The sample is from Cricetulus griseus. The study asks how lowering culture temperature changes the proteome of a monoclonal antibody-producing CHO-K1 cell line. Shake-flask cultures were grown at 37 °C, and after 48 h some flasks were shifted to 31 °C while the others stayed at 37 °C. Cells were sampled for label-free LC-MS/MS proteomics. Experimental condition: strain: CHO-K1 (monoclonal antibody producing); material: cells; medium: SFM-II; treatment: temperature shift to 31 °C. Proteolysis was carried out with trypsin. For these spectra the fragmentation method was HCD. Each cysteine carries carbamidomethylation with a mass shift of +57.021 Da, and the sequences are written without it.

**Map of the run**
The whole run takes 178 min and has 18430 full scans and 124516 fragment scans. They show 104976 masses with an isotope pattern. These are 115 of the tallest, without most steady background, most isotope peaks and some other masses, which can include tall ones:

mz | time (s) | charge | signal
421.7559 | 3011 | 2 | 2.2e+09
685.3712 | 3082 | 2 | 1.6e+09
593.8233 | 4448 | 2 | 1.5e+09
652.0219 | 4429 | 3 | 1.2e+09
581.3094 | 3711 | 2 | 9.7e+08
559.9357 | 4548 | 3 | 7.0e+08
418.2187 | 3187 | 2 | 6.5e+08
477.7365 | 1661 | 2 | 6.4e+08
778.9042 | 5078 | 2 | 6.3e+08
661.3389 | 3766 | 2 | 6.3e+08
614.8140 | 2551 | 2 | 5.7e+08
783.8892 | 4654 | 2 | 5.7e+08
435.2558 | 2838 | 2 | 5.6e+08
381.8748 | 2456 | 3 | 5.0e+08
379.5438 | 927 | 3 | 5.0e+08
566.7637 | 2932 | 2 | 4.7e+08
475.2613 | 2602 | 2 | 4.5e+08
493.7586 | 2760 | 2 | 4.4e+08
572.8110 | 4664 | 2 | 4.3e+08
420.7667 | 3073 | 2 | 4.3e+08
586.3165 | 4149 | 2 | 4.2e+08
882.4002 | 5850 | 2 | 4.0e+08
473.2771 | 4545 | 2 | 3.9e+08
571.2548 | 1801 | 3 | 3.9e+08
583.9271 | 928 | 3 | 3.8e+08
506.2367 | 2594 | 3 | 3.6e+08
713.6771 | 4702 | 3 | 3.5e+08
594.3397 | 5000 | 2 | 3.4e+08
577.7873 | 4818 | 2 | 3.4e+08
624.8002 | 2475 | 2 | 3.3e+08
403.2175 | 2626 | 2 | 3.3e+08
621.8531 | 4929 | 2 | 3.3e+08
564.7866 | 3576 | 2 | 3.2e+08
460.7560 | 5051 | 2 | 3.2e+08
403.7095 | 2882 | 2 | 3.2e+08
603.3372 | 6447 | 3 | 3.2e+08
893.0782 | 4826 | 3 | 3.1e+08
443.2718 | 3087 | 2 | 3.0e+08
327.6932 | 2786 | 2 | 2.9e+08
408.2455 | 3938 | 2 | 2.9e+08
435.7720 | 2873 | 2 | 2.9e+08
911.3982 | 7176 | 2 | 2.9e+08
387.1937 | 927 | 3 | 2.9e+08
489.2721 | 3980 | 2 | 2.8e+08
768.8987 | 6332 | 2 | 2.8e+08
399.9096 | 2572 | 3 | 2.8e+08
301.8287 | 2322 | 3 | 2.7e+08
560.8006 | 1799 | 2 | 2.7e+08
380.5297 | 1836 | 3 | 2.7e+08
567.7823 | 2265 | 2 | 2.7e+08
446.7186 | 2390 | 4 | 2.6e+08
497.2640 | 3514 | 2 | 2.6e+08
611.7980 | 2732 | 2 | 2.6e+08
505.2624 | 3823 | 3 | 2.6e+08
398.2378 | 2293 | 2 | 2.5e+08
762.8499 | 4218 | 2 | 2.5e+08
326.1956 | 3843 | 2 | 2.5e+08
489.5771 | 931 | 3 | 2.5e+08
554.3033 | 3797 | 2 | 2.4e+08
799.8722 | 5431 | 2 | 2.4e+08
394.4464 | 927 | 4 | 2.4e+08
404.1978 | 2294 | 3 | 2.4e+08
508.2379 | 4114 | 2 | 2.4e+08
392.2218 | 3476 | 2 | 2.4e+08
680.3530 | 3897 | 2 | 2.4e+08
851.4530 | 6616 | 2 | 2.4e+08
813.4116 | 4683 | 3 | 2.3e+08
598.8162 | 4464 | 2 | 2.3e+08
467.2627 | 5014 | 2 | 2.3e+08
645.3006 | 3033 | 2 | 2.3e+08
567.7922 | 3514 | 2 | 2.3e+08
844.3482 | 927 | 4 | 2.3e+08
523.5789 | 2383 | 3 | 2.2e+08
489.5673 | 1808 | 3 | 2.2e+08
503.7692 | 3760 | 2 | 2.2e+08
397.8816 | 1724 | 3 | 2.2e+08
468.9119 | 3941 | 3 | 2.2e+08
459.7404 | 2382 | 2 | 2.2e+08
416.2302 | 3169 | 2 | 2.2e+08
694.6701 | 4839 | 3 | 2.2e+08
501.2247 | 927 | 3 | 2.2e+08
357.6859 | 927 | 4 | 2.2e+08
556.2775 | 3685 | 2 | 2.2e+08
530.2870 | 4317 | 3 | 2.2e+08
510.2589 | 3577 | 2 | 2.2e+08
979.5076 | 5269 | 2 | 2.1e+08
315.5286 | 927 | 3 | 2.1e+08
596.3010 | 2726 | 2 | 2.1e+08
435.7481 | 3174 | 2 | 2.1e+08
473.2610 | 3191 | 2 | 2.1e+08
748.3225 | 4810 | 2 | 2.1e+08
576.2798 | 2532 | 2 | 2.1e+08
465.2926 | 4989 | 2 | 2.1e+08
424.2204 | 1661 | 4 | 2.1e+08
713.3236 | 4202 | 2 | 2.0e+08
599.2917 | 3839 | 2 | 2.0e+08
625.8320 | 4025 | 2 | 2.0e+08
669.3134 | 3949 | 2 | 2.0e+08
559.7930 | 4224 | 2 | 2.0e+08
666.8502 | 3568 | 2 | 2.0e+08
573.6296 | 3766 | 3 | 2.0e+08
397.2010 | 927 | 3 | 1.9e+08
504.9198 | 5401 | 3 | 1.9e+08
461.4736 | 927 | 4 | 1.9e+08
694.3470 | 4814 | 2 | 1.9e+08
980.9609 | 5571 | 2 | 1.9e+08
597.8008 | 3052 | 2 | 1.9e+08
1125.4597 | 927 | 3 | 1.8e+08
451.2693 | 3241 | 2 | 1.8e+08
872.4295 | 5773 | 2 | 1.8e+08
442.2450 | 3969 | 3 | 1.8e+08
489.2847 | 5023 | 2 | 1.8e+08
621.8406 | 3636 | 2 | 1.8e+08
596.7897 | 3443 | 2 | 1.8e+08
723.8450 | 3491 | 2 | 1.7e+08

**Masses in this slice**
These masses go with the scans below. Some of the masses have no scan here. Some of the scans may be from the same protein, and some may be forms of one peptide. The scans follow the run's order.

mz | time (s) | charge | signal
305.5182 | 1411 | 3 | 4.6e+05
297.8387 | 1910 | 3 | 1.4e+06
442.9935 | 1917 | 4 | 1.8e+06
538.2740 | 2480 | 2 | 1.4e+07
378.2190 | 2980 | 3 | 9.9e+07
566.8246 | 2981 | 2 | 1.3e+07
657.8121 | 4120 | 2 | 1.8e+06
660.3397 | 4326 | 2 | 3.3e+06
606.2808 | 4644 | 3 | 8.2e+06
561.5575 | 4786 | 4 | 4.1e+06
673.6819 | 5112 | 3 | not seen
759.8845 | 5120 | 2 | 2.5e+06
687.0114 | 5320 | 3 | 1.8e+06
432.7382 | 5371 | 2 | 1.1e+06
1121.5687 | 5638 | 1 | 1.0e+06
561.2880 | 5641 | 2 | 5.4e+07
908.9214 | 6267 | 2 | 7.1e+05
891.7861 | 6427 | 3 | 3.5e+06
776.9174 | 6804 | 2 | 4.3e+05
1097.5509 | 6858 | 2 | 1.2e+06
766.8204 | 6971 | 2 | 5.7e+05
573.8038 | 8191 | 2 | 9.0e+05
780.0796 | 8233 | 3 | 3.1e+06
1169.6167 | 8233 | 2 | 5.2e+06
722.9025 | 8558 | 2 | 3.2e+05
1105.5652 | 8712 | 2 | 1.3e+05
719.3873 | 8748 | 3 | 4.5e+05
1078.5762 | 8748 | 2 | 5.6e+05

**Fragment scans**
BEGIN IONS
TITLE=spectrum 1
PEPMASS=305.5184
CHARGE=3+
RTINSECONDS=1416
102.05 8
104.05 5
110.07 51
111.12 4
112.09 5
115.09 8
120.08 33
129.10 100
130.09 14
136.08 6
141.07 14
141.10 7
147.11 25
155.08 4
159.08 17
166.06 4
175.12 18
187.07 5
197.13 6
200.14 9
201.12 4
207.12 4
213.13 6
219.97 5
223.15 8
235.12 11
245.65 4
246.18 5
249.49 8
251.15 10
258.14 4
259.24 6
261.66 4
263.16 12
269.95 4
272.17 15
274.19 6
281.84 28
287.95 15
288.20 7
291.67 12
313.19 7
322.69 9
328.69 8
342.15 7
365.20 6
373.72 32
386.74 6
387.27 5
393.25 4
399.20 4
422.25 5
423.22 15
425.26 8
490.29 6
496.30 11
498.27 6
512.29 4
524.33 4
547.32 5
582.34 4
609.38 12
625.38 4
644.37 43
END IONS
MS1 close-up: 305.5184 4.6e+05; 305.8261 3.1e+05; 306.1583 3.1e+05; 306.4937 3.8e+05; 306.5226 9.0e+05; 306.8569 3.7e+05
Possible sequences:
#1 AAKPGPFVK: very high
Ions assigned:
115.09	a2
120.08	imm. F
129.10	y1-H2O
130.09	y1-NH3
147.11	y1
197.13	y3²⁺
245.65	y4²⁺
246.18	y2
261.66	b6²⁺
322.69	y6²⁺
386.74	y7²⁺
393.25	y3
399.20	int. PGPF
422.25	y8²⁺
425.26	b5
490.29	y4
498.27	int. PGPFV
547.32	y5
644.37	y6

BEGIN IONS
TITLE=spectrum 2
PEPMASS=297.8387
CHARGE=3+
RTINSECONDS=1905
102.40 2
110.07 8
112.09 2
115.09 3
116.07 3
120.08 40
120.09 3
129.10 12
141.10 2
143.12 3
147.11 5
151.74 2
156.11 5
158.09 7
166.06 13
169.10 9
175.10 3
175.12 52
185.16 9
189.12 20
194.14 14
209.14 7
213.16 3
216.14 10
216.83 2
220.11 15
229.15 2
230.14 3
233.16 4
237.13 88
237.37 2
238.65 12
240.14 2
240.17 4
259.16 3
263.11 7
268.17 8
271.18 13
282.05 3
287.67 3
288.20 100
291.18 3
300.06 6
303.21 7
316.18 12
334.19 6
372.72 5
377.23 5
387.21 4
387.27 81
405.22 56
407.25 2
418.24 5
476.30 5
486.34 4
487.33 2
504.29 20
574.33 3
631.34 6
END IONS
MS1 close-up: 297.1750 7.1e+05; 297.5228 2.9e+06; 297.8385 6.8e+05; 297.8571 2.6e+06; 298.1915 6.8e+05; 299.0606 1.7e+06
Possible sequences:
#1 FLGGVDKR: very high
Ions assigned:
112.09	imm. R-NH3
120.08	imm. F
158.09	y1-NH3
175.12	y1
233.16	a2
259.16	y4²⁺
287.67	y5²⁺
303.21	y2
316.18	y6²⁺
372.72	y7²⁺
418.24	y3
574.33	y5
631.34	y6

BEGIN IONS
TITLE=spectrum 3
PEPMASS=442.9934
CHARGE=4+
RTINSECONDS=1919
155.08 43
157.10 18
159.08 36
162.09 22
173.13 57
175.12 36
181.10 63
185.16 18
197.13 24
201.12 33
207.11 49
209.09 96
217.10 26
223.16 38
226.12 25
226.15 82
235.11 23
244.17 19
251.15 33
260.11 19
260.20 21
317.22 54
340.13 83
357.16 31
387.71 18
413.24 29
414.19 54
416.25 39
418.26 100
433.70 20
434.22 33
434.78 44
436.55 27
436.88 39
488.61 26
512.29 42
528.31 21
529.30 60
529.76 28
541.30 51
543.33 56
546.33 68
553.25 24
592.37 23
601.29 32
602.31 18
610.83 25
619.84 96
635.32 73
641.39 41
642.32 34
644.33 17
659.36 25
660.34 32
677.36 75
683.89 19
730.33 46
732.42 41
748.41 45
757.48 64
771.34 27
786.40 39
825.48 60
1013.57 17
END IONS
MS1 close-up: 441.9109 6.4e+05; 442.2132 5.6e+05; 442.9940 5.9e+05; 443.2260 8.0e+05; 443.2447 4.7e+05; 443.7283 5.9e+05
Possible sequences:
#1 FSAPKPQTSPSPKPATK: very high
Ions assigned:
207.11	a2
217.10	b2-H2O
235.11	b2
413.24	y8²⁺
416.25	y4
488.61	y14³⁺
512.29	y15³⁺
541.30	y16³⁺
610.83	y12-H2O²⁺
619.84	y12²⁺
641.39	y6
677.36	b13²⁺
683.89	y13²⁺
732.42	y14²⁺
825.48	y8
1013.57	y10

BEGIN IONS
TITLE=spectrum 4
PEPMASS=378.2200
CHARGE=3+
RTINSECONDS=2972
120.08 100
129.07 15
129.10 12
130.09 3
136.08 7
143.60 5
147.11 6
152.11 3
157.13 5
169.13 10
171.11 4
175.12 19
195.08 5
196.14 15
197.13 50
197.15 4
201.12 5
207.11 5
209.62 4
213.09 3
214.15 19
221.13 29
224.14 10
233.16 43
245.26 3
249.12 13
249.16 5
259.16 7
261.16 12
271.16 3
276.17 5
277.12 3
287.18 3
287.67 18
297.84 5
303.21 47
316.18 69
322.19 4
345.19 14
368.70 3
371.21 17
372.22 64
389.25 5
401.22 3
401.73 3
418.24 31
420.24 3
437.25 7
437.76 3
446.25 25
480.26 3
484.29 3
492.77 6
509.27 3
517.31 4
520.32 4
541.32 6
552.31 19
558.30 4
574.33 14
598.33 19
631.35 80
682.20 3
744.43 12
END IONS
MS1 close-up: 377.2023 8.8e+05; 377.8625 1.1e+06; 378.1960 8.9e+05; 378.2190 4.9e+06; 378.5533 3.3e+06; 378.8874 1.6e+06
Compared with scan 2, the neutral mass is about 241.14 Da heavier. Recurring here: scan 2's y1, y2, y3, y4²⁺, y5, y5²⁺, y6 and y6²⁺.
Possible sequences:
#1 QIFLGGVDKR: very high
Ions assigned:
120.08	imm. F
143.60	y2-NH3²⁺
152.11	y2²⁺
171.11	int. LG
175.12	y1
209.62	y3²⁺
214.15	a2
224.14	b2-H2O
233.16	int. IF-CO
259.16	y4²⁺
261.16	int. IF
287.67	y5²⁺
297.84	y8³⁺
303.21	y2
316.18	y6²⁺
371.21	b3-H2O
372.22	precursor-H2O³⁺
418.24	y3
437.25	y8-H2O²⁺
446.25	y8²⁺
484.29	b4-H2O
517.31	y4
541.32	b5-H2O
574.33	y5
598.33	b6-H2O
631.35	y6
744.43	y7

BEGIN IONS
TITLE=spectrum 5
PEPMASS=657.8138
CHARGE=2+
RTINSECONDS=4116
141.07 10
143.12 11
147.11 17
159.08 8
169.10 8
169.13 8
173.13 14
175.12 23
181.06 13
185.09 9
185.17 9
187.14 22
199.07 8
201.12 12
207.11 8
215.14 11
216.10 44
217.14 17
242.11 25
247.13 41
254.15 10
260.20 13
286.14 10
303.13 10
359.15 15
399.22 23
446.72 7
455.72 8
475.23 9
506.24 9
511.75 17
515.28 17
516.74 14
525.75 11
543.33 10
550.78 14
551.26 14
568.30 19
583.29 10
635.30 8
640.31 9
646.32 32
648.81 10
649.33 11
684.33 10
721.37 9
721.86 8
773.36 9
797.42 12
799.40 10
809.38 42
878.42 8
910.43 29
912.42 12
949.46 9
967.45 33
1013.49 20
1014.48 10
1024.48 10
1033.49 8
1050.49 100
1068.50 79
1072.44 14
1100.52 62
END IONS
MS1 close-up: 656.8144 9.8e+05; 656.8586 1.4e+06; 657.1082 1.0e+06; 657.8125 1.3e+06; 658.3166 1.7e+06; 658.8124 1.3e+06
Possible sequences:
#1 KGTDIMYTGTID: very high
Ions assigned:
169.10	b2-NH3
247.13	y2
446.72	b8-H2O²⁺
455.72	b8²⁺
475.23	b9-H2O²⁺
506.24	y5
515.28	b5
525.75	b10-H2O²⁺
646.32	b6
648.81	precursor-H2O²⁺
809.38	b7
910.43	b8
967.45	b9
1050.49	b10-H2O
1068.50	b10

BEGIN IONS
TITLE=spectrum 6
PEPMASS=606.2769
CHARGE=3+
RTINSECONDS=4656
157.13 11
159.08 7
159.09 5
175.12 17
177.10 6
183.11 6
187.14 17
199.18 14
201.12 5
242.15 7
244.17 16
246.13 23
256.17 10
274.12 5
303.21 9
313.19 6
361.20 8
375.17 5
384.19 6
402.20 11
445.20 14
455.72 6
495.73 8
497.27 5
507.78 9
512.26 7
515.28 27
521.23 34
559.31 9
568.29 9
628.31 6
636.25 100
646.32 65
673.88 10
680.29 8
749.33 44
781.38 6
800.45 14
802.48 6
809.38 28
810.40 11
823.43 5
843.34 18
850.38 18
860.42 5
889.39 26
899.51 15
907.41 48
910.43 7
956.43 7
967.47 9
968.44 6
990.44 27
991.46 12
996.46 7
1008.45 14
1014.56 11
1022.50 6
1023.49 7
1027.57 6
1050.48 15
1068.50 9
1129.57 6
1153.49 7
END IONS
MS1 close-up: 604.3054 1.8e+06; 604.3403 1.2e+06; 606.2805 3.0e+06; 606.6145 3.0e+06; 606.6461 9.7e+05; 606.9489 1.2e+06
Relative to scan 5, the neutral mass is about 502.20 Da heavier. Recurring here: that scan's b5, b6, b7, b8, b8²⁺, b9 and b10. Moved by the same mass: scan 5's y2 to 749.33 (y5 here), y5 to 1008.45 (y8 here).
Possible sequences:
#1 KGTDIMYTGTIDCWR: high
Ions assigned:
159.08	int. GT
159.09	imm. W
175.12	y1
361.20	y2
375.17	y5²⁺
384.19	b4-H2O
402.20	b4
445.20	y7-H2O²⁺
455.72	b8²⁺
495.73	y8-H2O²⁺
497.27	b5-H2O
515.28	b5
521.23	y3
628.31	b6-H2O
636.25	y4
646.32	b6
749.33	y5
781.38	a7
809.38	b7
850.38	y6
889.39	y7-H2O
907.41	y7
910.43	b8
967.47	b9
990.44	y8-H2O
1008.45	y8
1050.48	b10-H2O
1068.50	b10
1153.49	y9-H2O
Probably co-isolated: ALQVLQSIDPK [z=2] - y2 244.17, b3 313.19, y5 559.31, y7 800.45, y8 899.51, y9 1027.57

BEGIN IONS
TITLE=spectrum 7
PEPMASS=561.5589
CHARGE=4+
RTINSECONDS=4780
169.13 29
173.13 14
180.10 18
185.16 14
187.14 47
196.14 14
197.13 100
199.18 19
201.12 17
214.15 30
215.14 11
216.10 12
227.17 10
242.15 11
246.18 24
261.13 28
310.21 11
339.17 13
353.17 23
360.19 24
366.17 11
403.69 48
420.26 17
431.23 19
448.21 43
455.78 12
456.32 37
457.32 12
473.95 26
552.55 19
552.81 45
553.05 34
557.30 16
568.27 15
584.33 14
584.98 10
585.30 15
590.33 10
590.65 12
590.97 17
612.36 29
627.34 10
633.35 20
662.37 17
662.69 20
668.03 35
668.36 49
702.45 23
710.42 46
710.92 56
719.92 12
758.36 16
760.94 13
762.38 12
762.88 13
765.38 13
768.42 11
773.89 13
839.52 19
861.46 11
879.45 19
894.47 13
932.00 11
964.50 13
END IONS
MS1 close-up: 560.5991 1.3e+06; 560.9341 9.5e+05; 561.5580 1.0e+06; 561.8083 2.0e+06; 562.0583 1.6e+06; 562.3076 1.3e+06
Possible sequences:
#1 QISQEHTPVALEAHFVPLVK: high
Ions assigned:
214.15	a2
242.15	b2
246.18	y2
310.21	int. VPL
353.17	b6-H2O²⁺
403.69	b7-H2O²⁺
420.26	y7²⁺
455.78	y8²⁺
456.32	y4
473.95	y13³⁺
557.30	precursor-NH3⁴⁺
568.27	b5-H2O
612.36	y11²⁺
668.03	y18³⁺
668.36	y18³⁺ M+1
702.45	y6
710.42	y13²⁺
710.92	y13²⁺ M+1
760.94	y14²⁺
762.38	b14-H2O²⁺
762.88	b14-NH3²⁺
839.52	y7

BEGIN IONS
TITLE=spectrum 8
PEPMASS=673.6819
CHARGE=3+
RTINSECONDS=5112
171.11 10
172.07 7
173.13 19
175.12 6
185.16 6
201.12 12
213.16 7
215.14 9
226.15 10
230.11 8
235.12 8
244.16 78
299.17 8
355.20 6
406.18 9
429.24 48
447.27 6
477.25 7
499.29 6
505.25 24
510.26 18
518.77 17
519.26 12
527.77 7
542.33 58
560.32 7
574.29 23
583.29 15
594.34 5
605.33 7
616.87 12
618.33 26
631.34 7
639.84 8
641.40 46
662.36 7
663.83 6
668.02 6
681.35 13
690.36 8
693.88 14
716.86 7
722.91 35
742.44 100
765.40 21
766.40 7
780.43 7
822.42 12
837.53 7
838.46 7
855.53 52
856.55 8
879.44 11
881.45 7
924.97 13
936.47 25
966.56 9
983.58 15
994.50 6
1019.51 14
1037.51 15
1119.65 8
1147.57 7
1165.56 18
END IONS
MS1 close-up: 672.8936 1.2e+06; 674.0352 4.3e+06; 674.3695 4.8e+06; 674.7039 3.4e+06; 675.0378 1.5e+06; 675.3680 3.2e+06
Possible sequences:
#1 GLSSDDPDLGPAHVVTVIAR: moderate
Ions assigned:
171.11	b2
175.12	y1
542.33	y5-NH3
560.32	y11²⁺
616.87	y12²⁺
641.40	y6-NH3
668.02	precursor-NH3³⁺
722.91	y14²⁺
780.43	y15²⁺
881.45	y17²⁺
924.97	y18²⁺
1119.65	y11

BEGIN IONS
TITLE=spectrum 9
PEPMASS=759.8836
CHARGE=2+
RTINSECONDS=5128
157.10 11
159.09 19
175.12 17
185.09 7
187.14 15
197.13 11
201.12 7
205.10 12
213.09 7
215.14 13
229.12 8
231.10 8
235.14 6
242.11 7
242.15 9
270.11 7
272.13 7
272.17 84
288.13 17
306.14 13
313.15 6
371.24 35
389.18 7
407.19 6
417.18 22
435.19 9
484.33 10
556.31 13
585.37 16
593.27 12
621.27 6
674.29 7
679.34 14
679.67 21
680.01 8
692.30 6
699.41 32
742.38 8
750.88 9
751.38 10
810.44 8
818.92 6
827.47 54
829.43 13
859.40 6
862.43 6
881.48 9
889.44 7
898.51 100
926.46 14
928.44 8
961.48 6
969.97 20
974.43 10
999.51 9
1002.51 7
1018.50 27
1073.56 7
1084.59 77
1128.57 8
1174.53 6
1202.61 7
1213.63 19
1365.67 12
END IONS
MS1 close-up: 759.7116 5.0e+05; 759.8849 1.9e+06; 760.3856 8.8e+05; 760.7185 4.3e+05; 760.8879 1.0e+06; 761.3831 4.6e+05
Possible sequences:
#1 FGTEWAQNTIVPR: very high
Ions assigned:
159.09	imm. W
175.12	y1
187.14	int. TI-CO
197.13	int. VP
205.10	b2
213.09	int. TE-H2O
215.14	int. TI
231.10	int. TE
272.17	y2
288.13	b3-H2O
306.14	b3
371.24	y3
407.19	a4
417.18	b4-H2O
435.19	b4
484.33	y4
585.37	y5
593.27	a5
621.27	b5
674.29	b6-H2O
692.30	b6
699.41	y6
750.88	precursor-H2O²⁺
751.38	precursor-NH3²⁺
810.44	y7-NH3
827.47	y7
881.48	y8-NH3
898.51	y8
1084.59	y9
1213.63	y10
Probably co-isolated: AAVPSGASTGIYEALELRDNDK [z=3] - b3 242.15, y7 889.44, y9 1073.56, y11 1365.67

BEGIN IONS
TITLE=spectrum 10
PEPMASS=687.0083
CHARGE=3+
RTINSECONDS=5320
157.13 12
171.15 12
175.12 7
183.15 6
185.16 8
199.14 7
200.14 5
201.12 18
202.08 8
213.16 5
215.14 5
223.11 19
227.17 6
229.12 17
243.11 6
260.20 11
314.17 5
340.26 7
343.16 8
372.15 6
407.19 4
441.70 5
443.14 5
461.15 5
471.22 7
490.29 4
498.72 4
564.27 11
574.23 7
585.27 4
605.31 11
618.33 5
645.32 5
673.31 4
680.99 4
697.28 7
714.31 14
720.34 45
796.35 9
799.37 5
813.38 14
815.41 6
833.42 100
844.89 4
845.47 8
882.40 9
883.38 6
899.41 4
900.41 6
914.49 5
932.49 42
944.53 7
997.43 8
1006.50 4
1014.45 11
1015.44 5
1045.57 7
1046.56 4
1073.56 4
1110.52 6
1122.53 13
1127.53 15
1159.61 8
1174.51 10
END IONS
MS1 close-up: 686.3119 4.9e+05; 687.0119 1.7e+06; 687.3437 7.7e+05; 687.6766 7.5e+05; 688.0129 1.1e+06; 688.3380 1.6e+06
Possible sequences:
#1 VENQENVSNLVIDDTELK: very high
Ions assigned:
185.16	int. LV-CO
201.12	a2
202.08	int. SN
213.16	int. LV
229.12	b2
243.11	int. NQ
260.20	y2
343.16	b3
461.15	int. DDTE
471.22	b4
490.29	y4
605.31	y5
697.28	b6-NH3
714.31	b6
720.34	y6
796.35	b7-NH3
813.38	b7
815.41	y7-H2O
833.42	y7
882.40	b8-H2O
883.38	b8-NH3
900.41	b8
914.49	y8-H2O
932.49	y8
997.43	b9-NH3
1014.45	b9
1045.57	y9
1110.52	b10-NH3
1127.53	b10
1159.61	y10

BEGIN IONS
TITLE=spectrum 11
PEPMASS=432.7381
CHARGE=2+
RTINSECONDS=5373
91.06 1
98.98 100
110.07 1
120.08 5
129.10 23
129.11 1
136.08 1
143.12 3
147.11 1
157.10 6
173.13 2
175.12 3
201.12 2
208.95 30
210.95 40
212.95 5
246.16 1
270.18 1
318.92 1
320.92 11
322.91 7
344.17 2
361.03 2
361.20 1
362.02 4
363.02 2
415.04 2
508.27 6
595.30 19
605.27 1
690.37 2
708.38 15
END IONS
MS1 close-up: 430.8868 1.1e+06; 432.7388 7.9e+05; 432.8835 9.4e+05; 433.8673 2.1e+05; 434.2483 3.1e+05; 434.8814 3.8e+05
Possible sequences:
#1 GVLSFWR: very high
Ions assigned:
120.08	imm. F
129.10	a2
129.11	imm. R
157.10	b2
175.12	y1
270.18	b3
344.17	y2-NH3
361.20	y2
508.27	y3
595.30	y4
708.38	y5

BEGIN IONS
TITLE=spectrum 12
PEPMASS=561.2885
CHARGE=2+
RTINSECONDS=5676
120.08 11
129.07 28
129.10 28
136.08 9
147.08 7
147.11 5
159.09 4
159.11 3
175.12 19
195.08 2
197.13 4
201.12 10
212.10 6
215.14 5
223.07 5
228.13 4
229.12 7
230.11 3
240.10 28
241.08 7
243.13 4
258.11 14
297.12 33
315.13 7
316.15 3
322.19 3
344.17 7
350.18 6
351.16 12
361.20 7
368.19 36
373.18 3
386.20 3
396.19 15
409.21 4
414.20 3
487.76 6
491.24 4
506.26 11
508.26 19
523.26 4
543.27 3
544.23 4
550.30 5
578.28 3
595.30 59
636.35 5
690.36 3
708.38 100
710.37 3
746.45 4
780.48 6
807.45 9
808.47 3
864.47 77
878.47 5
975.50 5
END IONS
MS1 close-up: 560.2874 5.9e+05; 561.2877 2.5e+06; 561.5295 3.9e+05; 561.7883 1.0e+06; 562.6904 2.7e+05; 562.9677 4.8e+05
Relative to scan 11, this peptide measures about 257.10 Da heavier. Shared peaks include that scan's y1, y2, y3, y4 and y5. Moved by the same mass: scan 11's b2 to 414.20 (b4 here).
Possible sequences:
#1 EQGVLSFWR: very high
Ions assigned:
120.08	imm. F
159.09	imm. W
175.12	y1
201.12	int. LS
230.11	a2
240.10	b2-H2O
241.08	b2-NH3
258.11	b2
297.12	b3-H2O
315.13	b3
344.17	y2-NH3
361.20	y2
386.20	a4
396.19	b4-H2O
414.20	b4
487.76	y8-H2O²⁺
491.24	y3-NH3
508.26	y3
595.30	y4
708.38	y5
807.45	y6
864.47	y7
975.50	y8-NH3

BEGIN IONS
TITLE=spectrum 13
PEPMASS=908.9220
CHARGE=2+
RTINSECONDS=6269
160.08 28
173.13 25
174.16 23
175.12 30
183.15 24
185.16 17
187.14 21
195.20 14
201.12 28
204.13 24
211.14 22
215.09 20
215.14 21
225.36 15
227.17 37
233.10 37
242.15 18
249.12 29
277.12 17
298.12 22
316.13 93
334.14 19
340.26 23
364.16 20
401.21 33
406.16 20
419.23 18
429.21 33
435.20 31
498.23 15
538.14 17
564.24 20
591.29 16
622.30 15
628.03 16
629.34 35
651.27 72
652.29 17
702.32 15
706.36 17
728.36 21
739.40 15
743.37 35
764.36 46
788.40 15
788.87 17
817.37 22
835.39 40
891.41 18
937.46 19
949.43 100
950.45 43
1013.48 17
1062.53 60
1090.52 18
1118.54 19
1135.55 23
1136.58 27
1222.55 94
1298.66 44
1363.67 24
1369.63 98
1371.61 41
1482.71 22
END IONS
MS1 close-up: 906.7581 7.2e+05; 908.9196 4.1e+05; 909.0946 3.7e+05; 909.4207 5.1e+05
Possible sequences:
#1 MTTLFCINALSEACGK isolated at M+1: very high
Ions assigned:
173.13	int. LS-CO
187.14	int. TL-CO
201.12	int. LS
204.13	y2
215.09	b2-H2O
215.14	int. TL
233.10	b2
316.13	b3-H2O
334.14	b3
364.16	y3
429.21	b4-H2O
435.20	y4
564.24	y5
651.27	y6
764.36	y7
817.37	y8-H2O
835.39	y8
949.43	y9
1062.53	y10
1222.55	y11
1369.63	y12
1482.71	y13

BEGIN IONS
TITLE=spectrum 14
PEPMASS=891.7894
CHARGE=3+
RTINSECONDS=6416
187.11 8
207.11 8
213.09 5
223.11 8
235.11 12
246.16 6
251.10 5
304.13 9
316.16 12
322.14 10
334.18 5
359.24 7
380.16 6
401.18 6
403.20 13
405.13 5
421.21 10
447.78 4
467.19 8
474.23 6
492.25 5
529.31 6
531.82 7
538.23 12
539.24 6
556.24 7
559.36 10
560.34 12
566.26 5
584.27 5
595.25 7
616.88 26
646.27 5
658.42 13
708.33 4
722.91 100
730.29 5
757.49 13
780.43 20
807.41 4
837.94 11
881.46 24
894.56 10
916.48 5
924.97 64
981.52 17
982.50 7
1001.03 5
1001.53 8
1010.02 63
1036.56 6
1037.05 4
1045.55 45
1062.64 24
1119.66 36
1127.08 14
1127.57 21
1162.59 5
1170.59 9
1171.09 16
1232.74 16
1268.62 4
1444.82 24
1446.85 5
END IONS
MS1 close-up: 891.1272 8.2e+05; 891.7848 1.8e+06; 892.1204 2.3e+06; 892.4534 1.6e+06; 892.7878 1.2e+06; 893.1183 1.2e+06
Possible sequences:
#1 VSFSYAGLSSDDPDLGPAHVVTVIAR: very high
Ions assigned:
187.11	b2
207.11	int. SF-CO
213.09	int. DP
223.11	int. SY-CO
235.11	int. SF
246.16	y2
251.10	int. SY
304.13	int. SFS-H2O
316.16	b3-H2O
322.14	int. SFS
334.18	b3
359.24	y3
403.20	b4-H2O
405.13	int. SSDD
421.21	b4
447.78	y8²⁺
531.82	y10²⁺
559.36	y5
560.34	y11²⁺
566.26	b5-H2O
584.27	b5
616.88	y12²⁺
658.42	y6
722.91	y14²⁺
757.49	y7
780.43	y15²⁺
807.41	b8-H2O
837.94	y16²⁺
881.46	y17²⁺
894.56	y8
924.97	y18²⁺
981.52	y19²⁺
1001.03	y20-H2O²⁺
1001.53	y20-NH3²⁺
1010.02	y20²⁺
1045.55	y21²⁺
1062.64	y10
1119.66	y11
1127.08	y22²⁺
1170.59	y23²⁺
1171.09	y23²⁺ M+1
1232.74	y12
1444.82	y14

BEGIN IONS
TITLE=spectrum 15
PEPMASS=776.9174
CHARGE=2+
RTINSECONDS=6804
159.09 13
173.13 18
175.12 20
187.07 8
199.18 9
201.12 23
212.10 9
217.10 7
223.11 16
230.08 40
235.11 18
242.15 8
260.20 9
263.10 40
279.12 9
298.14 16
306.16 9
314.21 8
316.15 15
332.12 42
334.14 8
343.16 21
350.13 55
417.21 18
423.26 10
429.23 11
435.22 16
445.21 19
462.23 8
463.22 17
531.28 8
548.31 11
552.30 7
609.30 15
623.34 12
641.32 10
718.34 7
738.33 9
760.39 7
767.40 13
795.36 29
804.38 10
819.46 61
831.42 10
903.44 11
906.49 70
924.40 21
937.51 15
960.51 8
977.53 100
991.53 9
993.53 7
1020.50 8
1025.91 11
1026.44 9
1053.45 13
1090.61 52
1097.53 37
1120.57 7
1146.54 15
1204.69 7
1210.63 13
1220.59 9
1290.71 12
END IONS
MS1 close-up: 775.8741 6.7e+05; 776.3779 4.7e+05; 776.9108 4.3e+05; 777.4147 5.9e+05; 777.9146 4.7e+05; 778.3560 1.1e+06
Possible sequences:
#1 FDSLLASPVAEYLK: very high
Ions assigned:
173.13	int. SL-CO
201.12	int. SL
235.11	a2
260.20	y2
263.10	b2
298.14	int. DSL-H2O
314.21	int. SLL
316.15	int. DSL
332.12	b3-H2O
350.13	b3
423.26	y3
429.23	int. DSLL
435.22	a4
445.21	b4-H2O
463.22	b4
552.30	y4
623.34	y5
819.46	y7
831.42	b8
906.49	y8
960.51	y9-NH3
977.53	y9
1090.61	y10

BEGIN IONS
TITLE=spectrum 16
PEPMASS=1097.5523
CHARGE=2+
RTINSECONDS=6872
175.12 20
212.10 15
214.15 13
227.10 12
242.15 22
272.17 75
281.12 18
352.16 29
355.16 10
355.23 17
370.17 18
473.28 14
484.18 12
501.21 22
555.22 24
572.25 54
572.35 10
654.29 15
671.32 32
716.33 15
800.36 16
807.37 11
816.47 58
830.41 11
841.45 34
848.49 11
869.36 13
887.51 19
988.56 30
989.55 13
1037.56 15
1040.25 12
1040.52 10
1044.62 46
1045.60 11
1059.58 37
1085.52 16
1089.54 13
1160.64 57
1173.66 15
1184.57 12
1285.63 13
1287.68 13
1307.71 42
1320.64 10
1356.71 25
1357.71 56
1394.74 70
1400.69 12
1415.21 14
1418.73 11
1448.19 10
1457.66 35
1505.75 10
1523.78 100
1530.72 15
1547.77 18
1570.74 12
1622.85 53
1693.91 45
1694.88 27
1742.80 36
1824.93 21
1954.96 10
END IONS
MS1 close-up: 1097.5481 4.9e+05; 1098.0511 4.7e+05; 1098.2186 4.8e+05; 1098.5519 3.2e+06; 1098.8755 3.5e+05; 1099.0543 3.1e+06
Possible sequences:
#1 NPSAMAVESFTATAPFVQIGR: very high
Ions assigned:
175.12	y1
212.10	b2
214.15	int. QI-CO
242.15	int. QI
281.12	b3-H2O
352.16	b4-H2O
370.17	b4
473.28	y4
484.18	b5-NH3
501.21	b5
555.22	b6-NH3
572.25	b6
572.35	y5
654.29	b7-NH3
671.32	b7
800.36	b8
816.47	y7
887.51	y8
988.56	y9
1040.52	y20²⁺
1059.58	y10
1160.64	y11
1307.71	y12
1394.74	y13
1457.66	b15-H2O
1505.75	y14-H2O
1523.78	y14
1622.85	y15
1693.91	y16
1824.93	y17

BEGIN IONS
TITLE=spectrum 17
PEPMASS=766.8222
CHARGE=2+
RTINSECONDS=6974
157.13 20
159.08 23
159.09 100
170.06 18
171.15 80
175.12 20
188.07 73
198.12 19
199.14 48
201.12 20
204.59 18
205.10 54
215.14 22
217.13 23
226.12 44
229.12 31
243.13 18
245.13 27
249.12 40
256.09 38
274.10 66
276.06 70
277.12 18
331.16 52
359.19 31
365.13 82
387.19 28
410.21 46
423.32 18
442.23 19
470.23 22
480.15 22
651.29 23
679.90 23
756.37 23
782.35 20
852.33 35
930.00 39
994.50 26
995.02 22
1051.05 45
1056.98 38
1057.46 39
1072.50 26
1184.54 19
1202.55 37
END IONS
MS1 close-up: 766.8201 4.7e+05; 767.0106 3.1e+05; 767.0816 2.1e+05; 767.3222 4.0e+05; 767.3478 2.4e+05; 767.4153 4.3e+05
Possible sequences:
#1 GTDIMYTGTIDCW: very high
Ions assigned:
159.08	b2
159.09	imm. W
205.10	y1
256.09	b3-H2O
274.10	b3
359.19	a4
365.13	y2
387.19	b4
480.15	y3
782.35	b7

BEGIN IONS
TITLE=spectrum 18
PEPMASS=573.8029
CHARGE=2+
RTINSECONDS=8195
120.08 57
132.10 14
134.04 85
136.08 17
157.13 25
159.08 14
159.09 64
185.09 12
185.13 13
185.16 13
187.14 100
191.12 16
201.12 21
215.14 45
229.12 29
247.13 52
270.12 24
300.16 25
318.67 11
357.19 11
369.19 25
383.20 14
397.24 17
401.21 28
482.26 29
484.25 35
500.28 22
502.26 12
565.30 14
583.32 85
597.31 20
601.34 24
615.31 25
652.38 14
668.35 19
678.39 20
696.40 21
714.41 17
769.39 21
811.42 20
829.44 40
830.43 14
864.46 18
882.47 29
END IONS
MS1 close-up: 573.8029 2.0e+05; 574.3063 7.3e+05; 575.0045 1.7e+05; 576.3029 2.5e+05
Possible sequences:
#1 TLWTVLDAID: very high
Ions assigned:
134.04	y1
157.13	int. AI-CO
159.09	imm. W
185.13	int. AI
187.14	a2
201.12	int. TV
215.14	b2
229.12	y2-H2O
247.13	y2
300.16	y3-H2O
383.20	b3-H2O
401.21	b3
484.25	b4-H2O
502.26	b4
583.32	b5-H2O
601.34	b5
696.40	b6-H2O
714.41	b6
811.42	b7-H2O
829.44	b7
882.47	b8-H2O

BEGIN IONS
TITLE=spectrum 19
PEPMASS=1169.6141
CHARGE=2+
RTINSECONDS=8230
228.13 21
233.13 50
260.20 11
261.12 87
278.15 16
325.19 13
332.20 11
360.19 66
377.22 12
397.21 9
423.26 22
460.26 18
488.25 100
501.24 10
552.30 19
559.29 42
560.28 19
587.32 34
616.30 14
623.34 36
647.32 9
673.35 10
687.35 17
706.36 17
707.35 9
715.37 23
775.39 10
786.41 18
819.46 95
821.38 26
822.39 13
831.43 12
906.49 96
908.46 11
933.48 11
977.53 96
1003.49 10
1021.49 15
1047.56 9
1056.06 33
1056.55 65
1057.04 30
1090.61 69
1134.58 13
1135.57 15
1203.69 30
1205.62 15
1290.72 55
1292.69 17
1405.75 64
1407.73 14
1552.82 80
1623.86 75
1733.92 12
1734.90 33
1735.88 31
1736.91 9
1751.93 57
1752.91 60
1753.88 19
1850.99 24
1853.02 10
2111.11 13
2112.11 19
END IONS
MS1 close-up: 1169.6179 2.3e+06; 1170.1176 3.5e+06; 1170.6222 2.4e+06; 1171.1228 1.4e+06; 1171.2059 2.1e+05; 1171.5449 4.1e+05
Relative to scan 15, the neutral mass is about 785.39 Da heavier. Recurring here: that scan's y2, y3, y4, y5, y7, y8, y9 and y10.
Possible sequences:
#1 GAVPYVQAFDSLLASPVAEYLK: very high
Ions assigned:
228.13	b3
233.13	int. PY-CO
260.20	y2
261.12	int. PY
325.19	b4
360.19	int. VPY
397.21	int. PVAE
423.26	y3
460.26	a5
488.25	b5
552.30	y4
559.29	int. PYVQA
587.32	b6
623.34	y5
673.35	int. PVAEYL
706.36	int. PYVQAF
715.37	b7
786.41	b8
819.46	y7
906.49	y8
933.48	b9
977.53	y9
1056.06	y19²⁺
1090.61	y10
1203.69	y11
1290.72	y12
1405.75	y13
1552.82	y14
1623.86	y15
1733.92	y16-H2O
1734.90	y16-NH3
1751.93	y16
1850.99	y17
2111.11	y19
2112.11	y19 M+1

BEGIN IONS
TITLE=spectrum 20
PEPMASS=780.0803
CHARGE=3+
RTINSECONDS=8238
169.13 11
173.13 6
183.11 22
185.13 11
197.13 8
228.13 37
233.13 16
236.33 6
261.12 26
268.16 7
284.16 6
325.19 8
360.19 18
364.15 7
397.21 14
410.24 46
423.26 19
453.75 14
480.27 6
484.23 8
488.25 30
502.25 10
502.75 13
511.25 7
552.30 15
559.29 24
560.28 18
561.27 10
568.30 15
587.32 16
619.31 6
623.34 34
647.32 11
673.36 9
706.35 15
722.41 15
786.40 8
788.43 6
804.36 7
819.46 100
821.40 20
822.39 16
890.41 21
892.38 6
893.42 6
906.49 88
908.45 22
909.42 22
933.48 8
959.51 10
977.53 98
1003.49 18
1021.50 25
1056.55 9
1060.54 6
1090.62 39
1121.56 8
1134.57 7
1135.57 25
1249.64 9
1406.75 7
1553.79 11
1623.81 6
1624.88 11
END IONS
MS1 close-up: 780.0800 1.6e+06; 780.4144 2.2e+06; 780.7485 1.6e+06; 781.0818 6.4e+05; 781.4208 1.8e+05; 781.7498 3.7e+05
Same neutral mass as scan 19, at another charge and at about the same time. Shared peaks include scan 19's b9, y3, y4, y5, y7, y8, y9 and y10.
Possible sequences:
#1 GAVPYVQAFDSLLASPVAEYLK: very high
Ions assigned:
169.13	int. VP-CO
185.13	int. LA
197.13	int. VP
228.13	b3
233.13	int. PY-CO
261.12	int. PY
268.16	int. AVP
284.16	int. SPV
325.19	b4
360.19	int. VPY
364.15	int. AEY
397.21	int. PVAE
410.24	y7²⁺
423.26	y3
453.75	y8²⁺
488.25	b5
552.30	y4
559.29	int. PYVQA
587.32	b6
623.34	y5
706.35	int. PYVQAF
722.41	y6
786.40	b8
819.46	y7
906.49	y8
933.48	b9
959.51	y9-H2O
977.53	y9
1090.62	y10

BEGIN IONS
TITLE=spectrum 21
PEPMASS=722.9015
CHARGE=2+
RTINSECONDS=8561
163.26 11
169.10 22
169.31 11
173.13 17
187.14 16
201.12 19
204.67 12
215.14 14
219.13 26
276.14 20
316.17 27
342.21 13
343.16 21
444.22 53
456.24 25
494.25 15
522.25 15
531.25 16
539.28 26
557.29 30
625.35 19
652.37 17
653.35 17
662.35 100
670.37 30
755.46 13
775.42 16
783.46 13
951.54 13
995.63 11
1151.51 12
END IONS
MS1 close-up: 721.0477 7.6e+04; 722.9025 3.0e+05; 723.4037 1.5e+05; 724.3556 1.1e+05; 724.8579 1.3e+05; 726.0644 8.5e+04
Possible sequences:
#1 ITLNDLIPAFQSL: very high
Ions assigned:
169.10	int. PA
187.14	a2
201.12	y2-H2O
215.14	b2
219.13	y2
316.17	int. PAF
343.16	int. LND
444.22	int. PAFQ
456.24	int. LNDL
494.25	y4
531.25	int. PAFQS
539.28	b5-H2O
557.29	b5
652.37	b6-H2O
653.35	b6-NH3
662.35	y6
670.37	b6
755.46	a7
775.42	y7
783.46	b7
951.54	b9

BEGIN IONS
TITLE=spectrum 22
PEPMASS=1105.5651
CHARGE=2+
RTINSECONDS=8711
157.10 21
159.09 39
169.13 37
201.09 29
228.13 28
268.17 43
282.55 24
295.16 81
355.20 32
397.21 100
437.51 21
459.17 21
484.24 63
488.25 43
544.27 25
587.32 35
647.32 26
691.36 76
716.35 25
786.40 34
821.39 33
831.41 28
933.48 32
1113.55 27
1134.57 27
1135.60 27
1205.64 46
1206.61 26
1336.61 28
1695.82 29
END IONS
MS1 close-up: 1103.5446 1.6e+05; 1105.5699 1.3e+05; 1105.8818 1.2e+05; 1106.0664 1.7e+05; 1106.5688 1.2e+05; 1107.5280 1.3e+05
Compared with scan 19, the neutral mass is about 128.10 Da lighter. The peaks in common include scan 19's b3, b5, b6, b8 and b9. Moved by the same mass: scan 19's y3 to 295.16 (y2 here), y7 to 691.36 (y6 here).
Possible sequences:
#1 GAVPYVQAFDSLLASPVAEYL: high
Ions assigned:
228.13	b3
268.17	int. AVP
295.16	y2
355.20	int. ASPV
397.21	int. PVAE
488.25	b5
587.32	b6
691.36	y6
786.40	b8
933.48	b9

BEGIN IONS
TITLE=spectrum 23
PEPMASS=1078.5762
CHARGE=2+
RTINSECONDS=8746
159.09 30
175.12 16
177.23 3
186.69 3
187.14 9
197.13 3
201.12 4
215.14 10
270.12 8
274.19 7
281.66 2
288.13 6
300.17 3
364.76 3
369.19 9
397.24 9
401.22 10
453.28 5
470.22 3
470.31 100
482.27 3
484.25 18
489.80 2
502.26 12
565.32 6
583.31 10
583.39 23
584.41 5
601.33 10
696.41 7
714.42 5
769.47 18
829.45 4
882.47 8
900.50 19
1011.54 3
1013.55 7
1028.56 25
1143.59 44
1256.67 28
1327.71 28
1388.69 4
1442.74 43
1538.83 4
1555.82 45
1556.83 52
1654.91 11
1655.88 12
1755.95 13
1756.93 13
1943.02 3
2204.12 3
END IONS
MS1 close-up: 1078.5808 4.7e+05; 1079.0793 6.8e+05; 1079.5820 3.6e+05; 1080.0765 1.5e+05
Against scan 18, this peptide measures about 1009.55 Da heavier. Recurring here: that scan's b2, b3, b4, b5, b6 and b7. Moved by the same mass: scan 18's y1 to 1143.59 (y9 here).
Possible sequences:
#1 TLWTVLDAIDQMWLPVVR: very high
Ions assigned:
159.09	imm. W
175.12	y1
187.14	a2
197.13	b2-H2O
201.12	int. TV
215.14	b2
270.12	int. WT-H2O
274.19	y2
288.13	int. WT
300.17	int. LW
401.22	b3
453.28	y4-NH3
470.31	y4
484.25	b4-H2O
502.26	b4
583.39	y5
601.33	b5
696.41	b6-H2O
714.42	b6
769.47	y6
829.45	b7
882.47	b8-H2O
1011.54	y8-NH3
1013.55	b9
1028.56	y8
1143.59	y9
1327.71	y11
1442.74	y12
1555.82	y13
1556.83	y13 M+1
1654.91	y14
1755.95	y15

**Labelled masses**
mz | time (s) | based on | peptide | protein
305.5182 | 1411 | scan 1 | AAKPGPFVK | Cap1
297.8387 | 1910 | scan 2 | FLGGVDKR | Slc25a5
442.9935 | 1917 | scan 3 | FSAPKPQTSPSPKPATK | Cap1
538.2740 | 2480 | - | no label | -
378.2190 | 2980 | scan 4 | QIFLGGVDKR | Slc25a5
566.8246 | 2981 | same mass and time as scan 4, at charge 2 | QIFLGGVDKR | Slc25a5
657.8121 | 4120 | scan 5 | KGTDIMYTGTID | Slc25a5
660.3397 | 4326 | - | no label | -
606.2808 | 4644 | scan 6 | KGTDIMYTGTIDCWR | Slc25a5
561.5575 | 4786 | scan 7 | QISQEHTPVALEAHFVPLVK | Ppp2r1b
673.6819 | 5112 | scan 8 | GLSSDDPDLGPAHVVTVIAR (uncertain) | Tmem43, if the peptide is right
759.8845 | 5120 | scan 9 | FGTEWAQNTIVPR | Ppp2r1b
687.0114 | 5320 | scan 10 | VENQENVSNLVIDDTELK | Cap1
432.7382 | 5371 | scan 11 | GVLSFWR | Slc25a5
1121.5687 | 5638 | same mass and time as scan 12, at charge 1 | EQGVLSFWR | Slc25a5
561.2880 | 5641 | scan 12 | EQGVLSFWR | Slc25a5
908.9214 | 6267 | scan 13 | MTTLFCINALSEACGK isolated at M+1 | Ppp2r1b
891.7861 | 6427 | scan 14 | VSFSYAGLSSDDPDLGPAHVVTVIAR | Tmem43
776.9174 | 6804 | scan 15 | FDSLLASPVAEYLK | Cap1
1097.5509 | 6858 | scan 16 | NPSAMAVESFTATAPFVQIGR | Tmem43
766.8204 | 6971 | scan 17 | GTDIMYTGTIDCW | Slc25a5
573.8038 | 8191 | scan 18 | TLWTVLDAID | Pgam1
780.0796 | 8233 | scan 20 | GAVPYVQAFDSLLASPVAEYLK | Cap1
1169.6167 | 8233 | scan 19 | GAVPYVQAFDSLLASPVAEYLK | Cap1
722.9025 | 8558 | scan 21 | ITLNDLIPAFQSL | Ppp2r1b
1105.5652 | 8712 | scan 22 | GAVPYVQAFDSLLASPVAEYL | Cap1
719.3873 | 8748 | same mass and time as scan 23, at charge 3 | TLWTVLDAIDQMWLPVVR | Pgam1
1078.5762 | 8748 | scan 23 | TLWTVLDAIDQMWLPVVR | Pgam1

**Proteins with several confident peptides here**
- Scans 1, 3, 10, 15, 19, 20 and 22: 6 peptides of Adenylyl cyclase-associated protein (Cap1, G3HN88). These scans cover residues 38-59, 146-154, 299-315 and 330-347 of its 474 residues.
- Scans 2, 4, 5, 6, 11, 12 and 17: 7 peptides of ADP/ATP translocase (Slc25a5, A0A8C2LJ81). These scans cover residues 64-72, 97-106 and 245-259 of its 298 residues.
- Scans 7, 9, 13 and 21: 4 peptides of Protein phosphatase 2, regulatory subunit A, beta (Ppp2r1b, G3H2G5). These scans cover residues 126-145, 290-302, 485-497 and 511-526 of its 601 residues.
- Scans 14 and 16: 2 peptides of Transmembrane protein 43 (Tmem43, G3GS14). These scans cover residues 169-189 and 241-266 of its 400 residues. Scan 8 may belong here too.
- Scans 18 and 23: 2 peptides of Phosphoglycerate mutase (Pgam1, A0A8C2QCM0). These scans cover residues 66-83 of its 254 residues.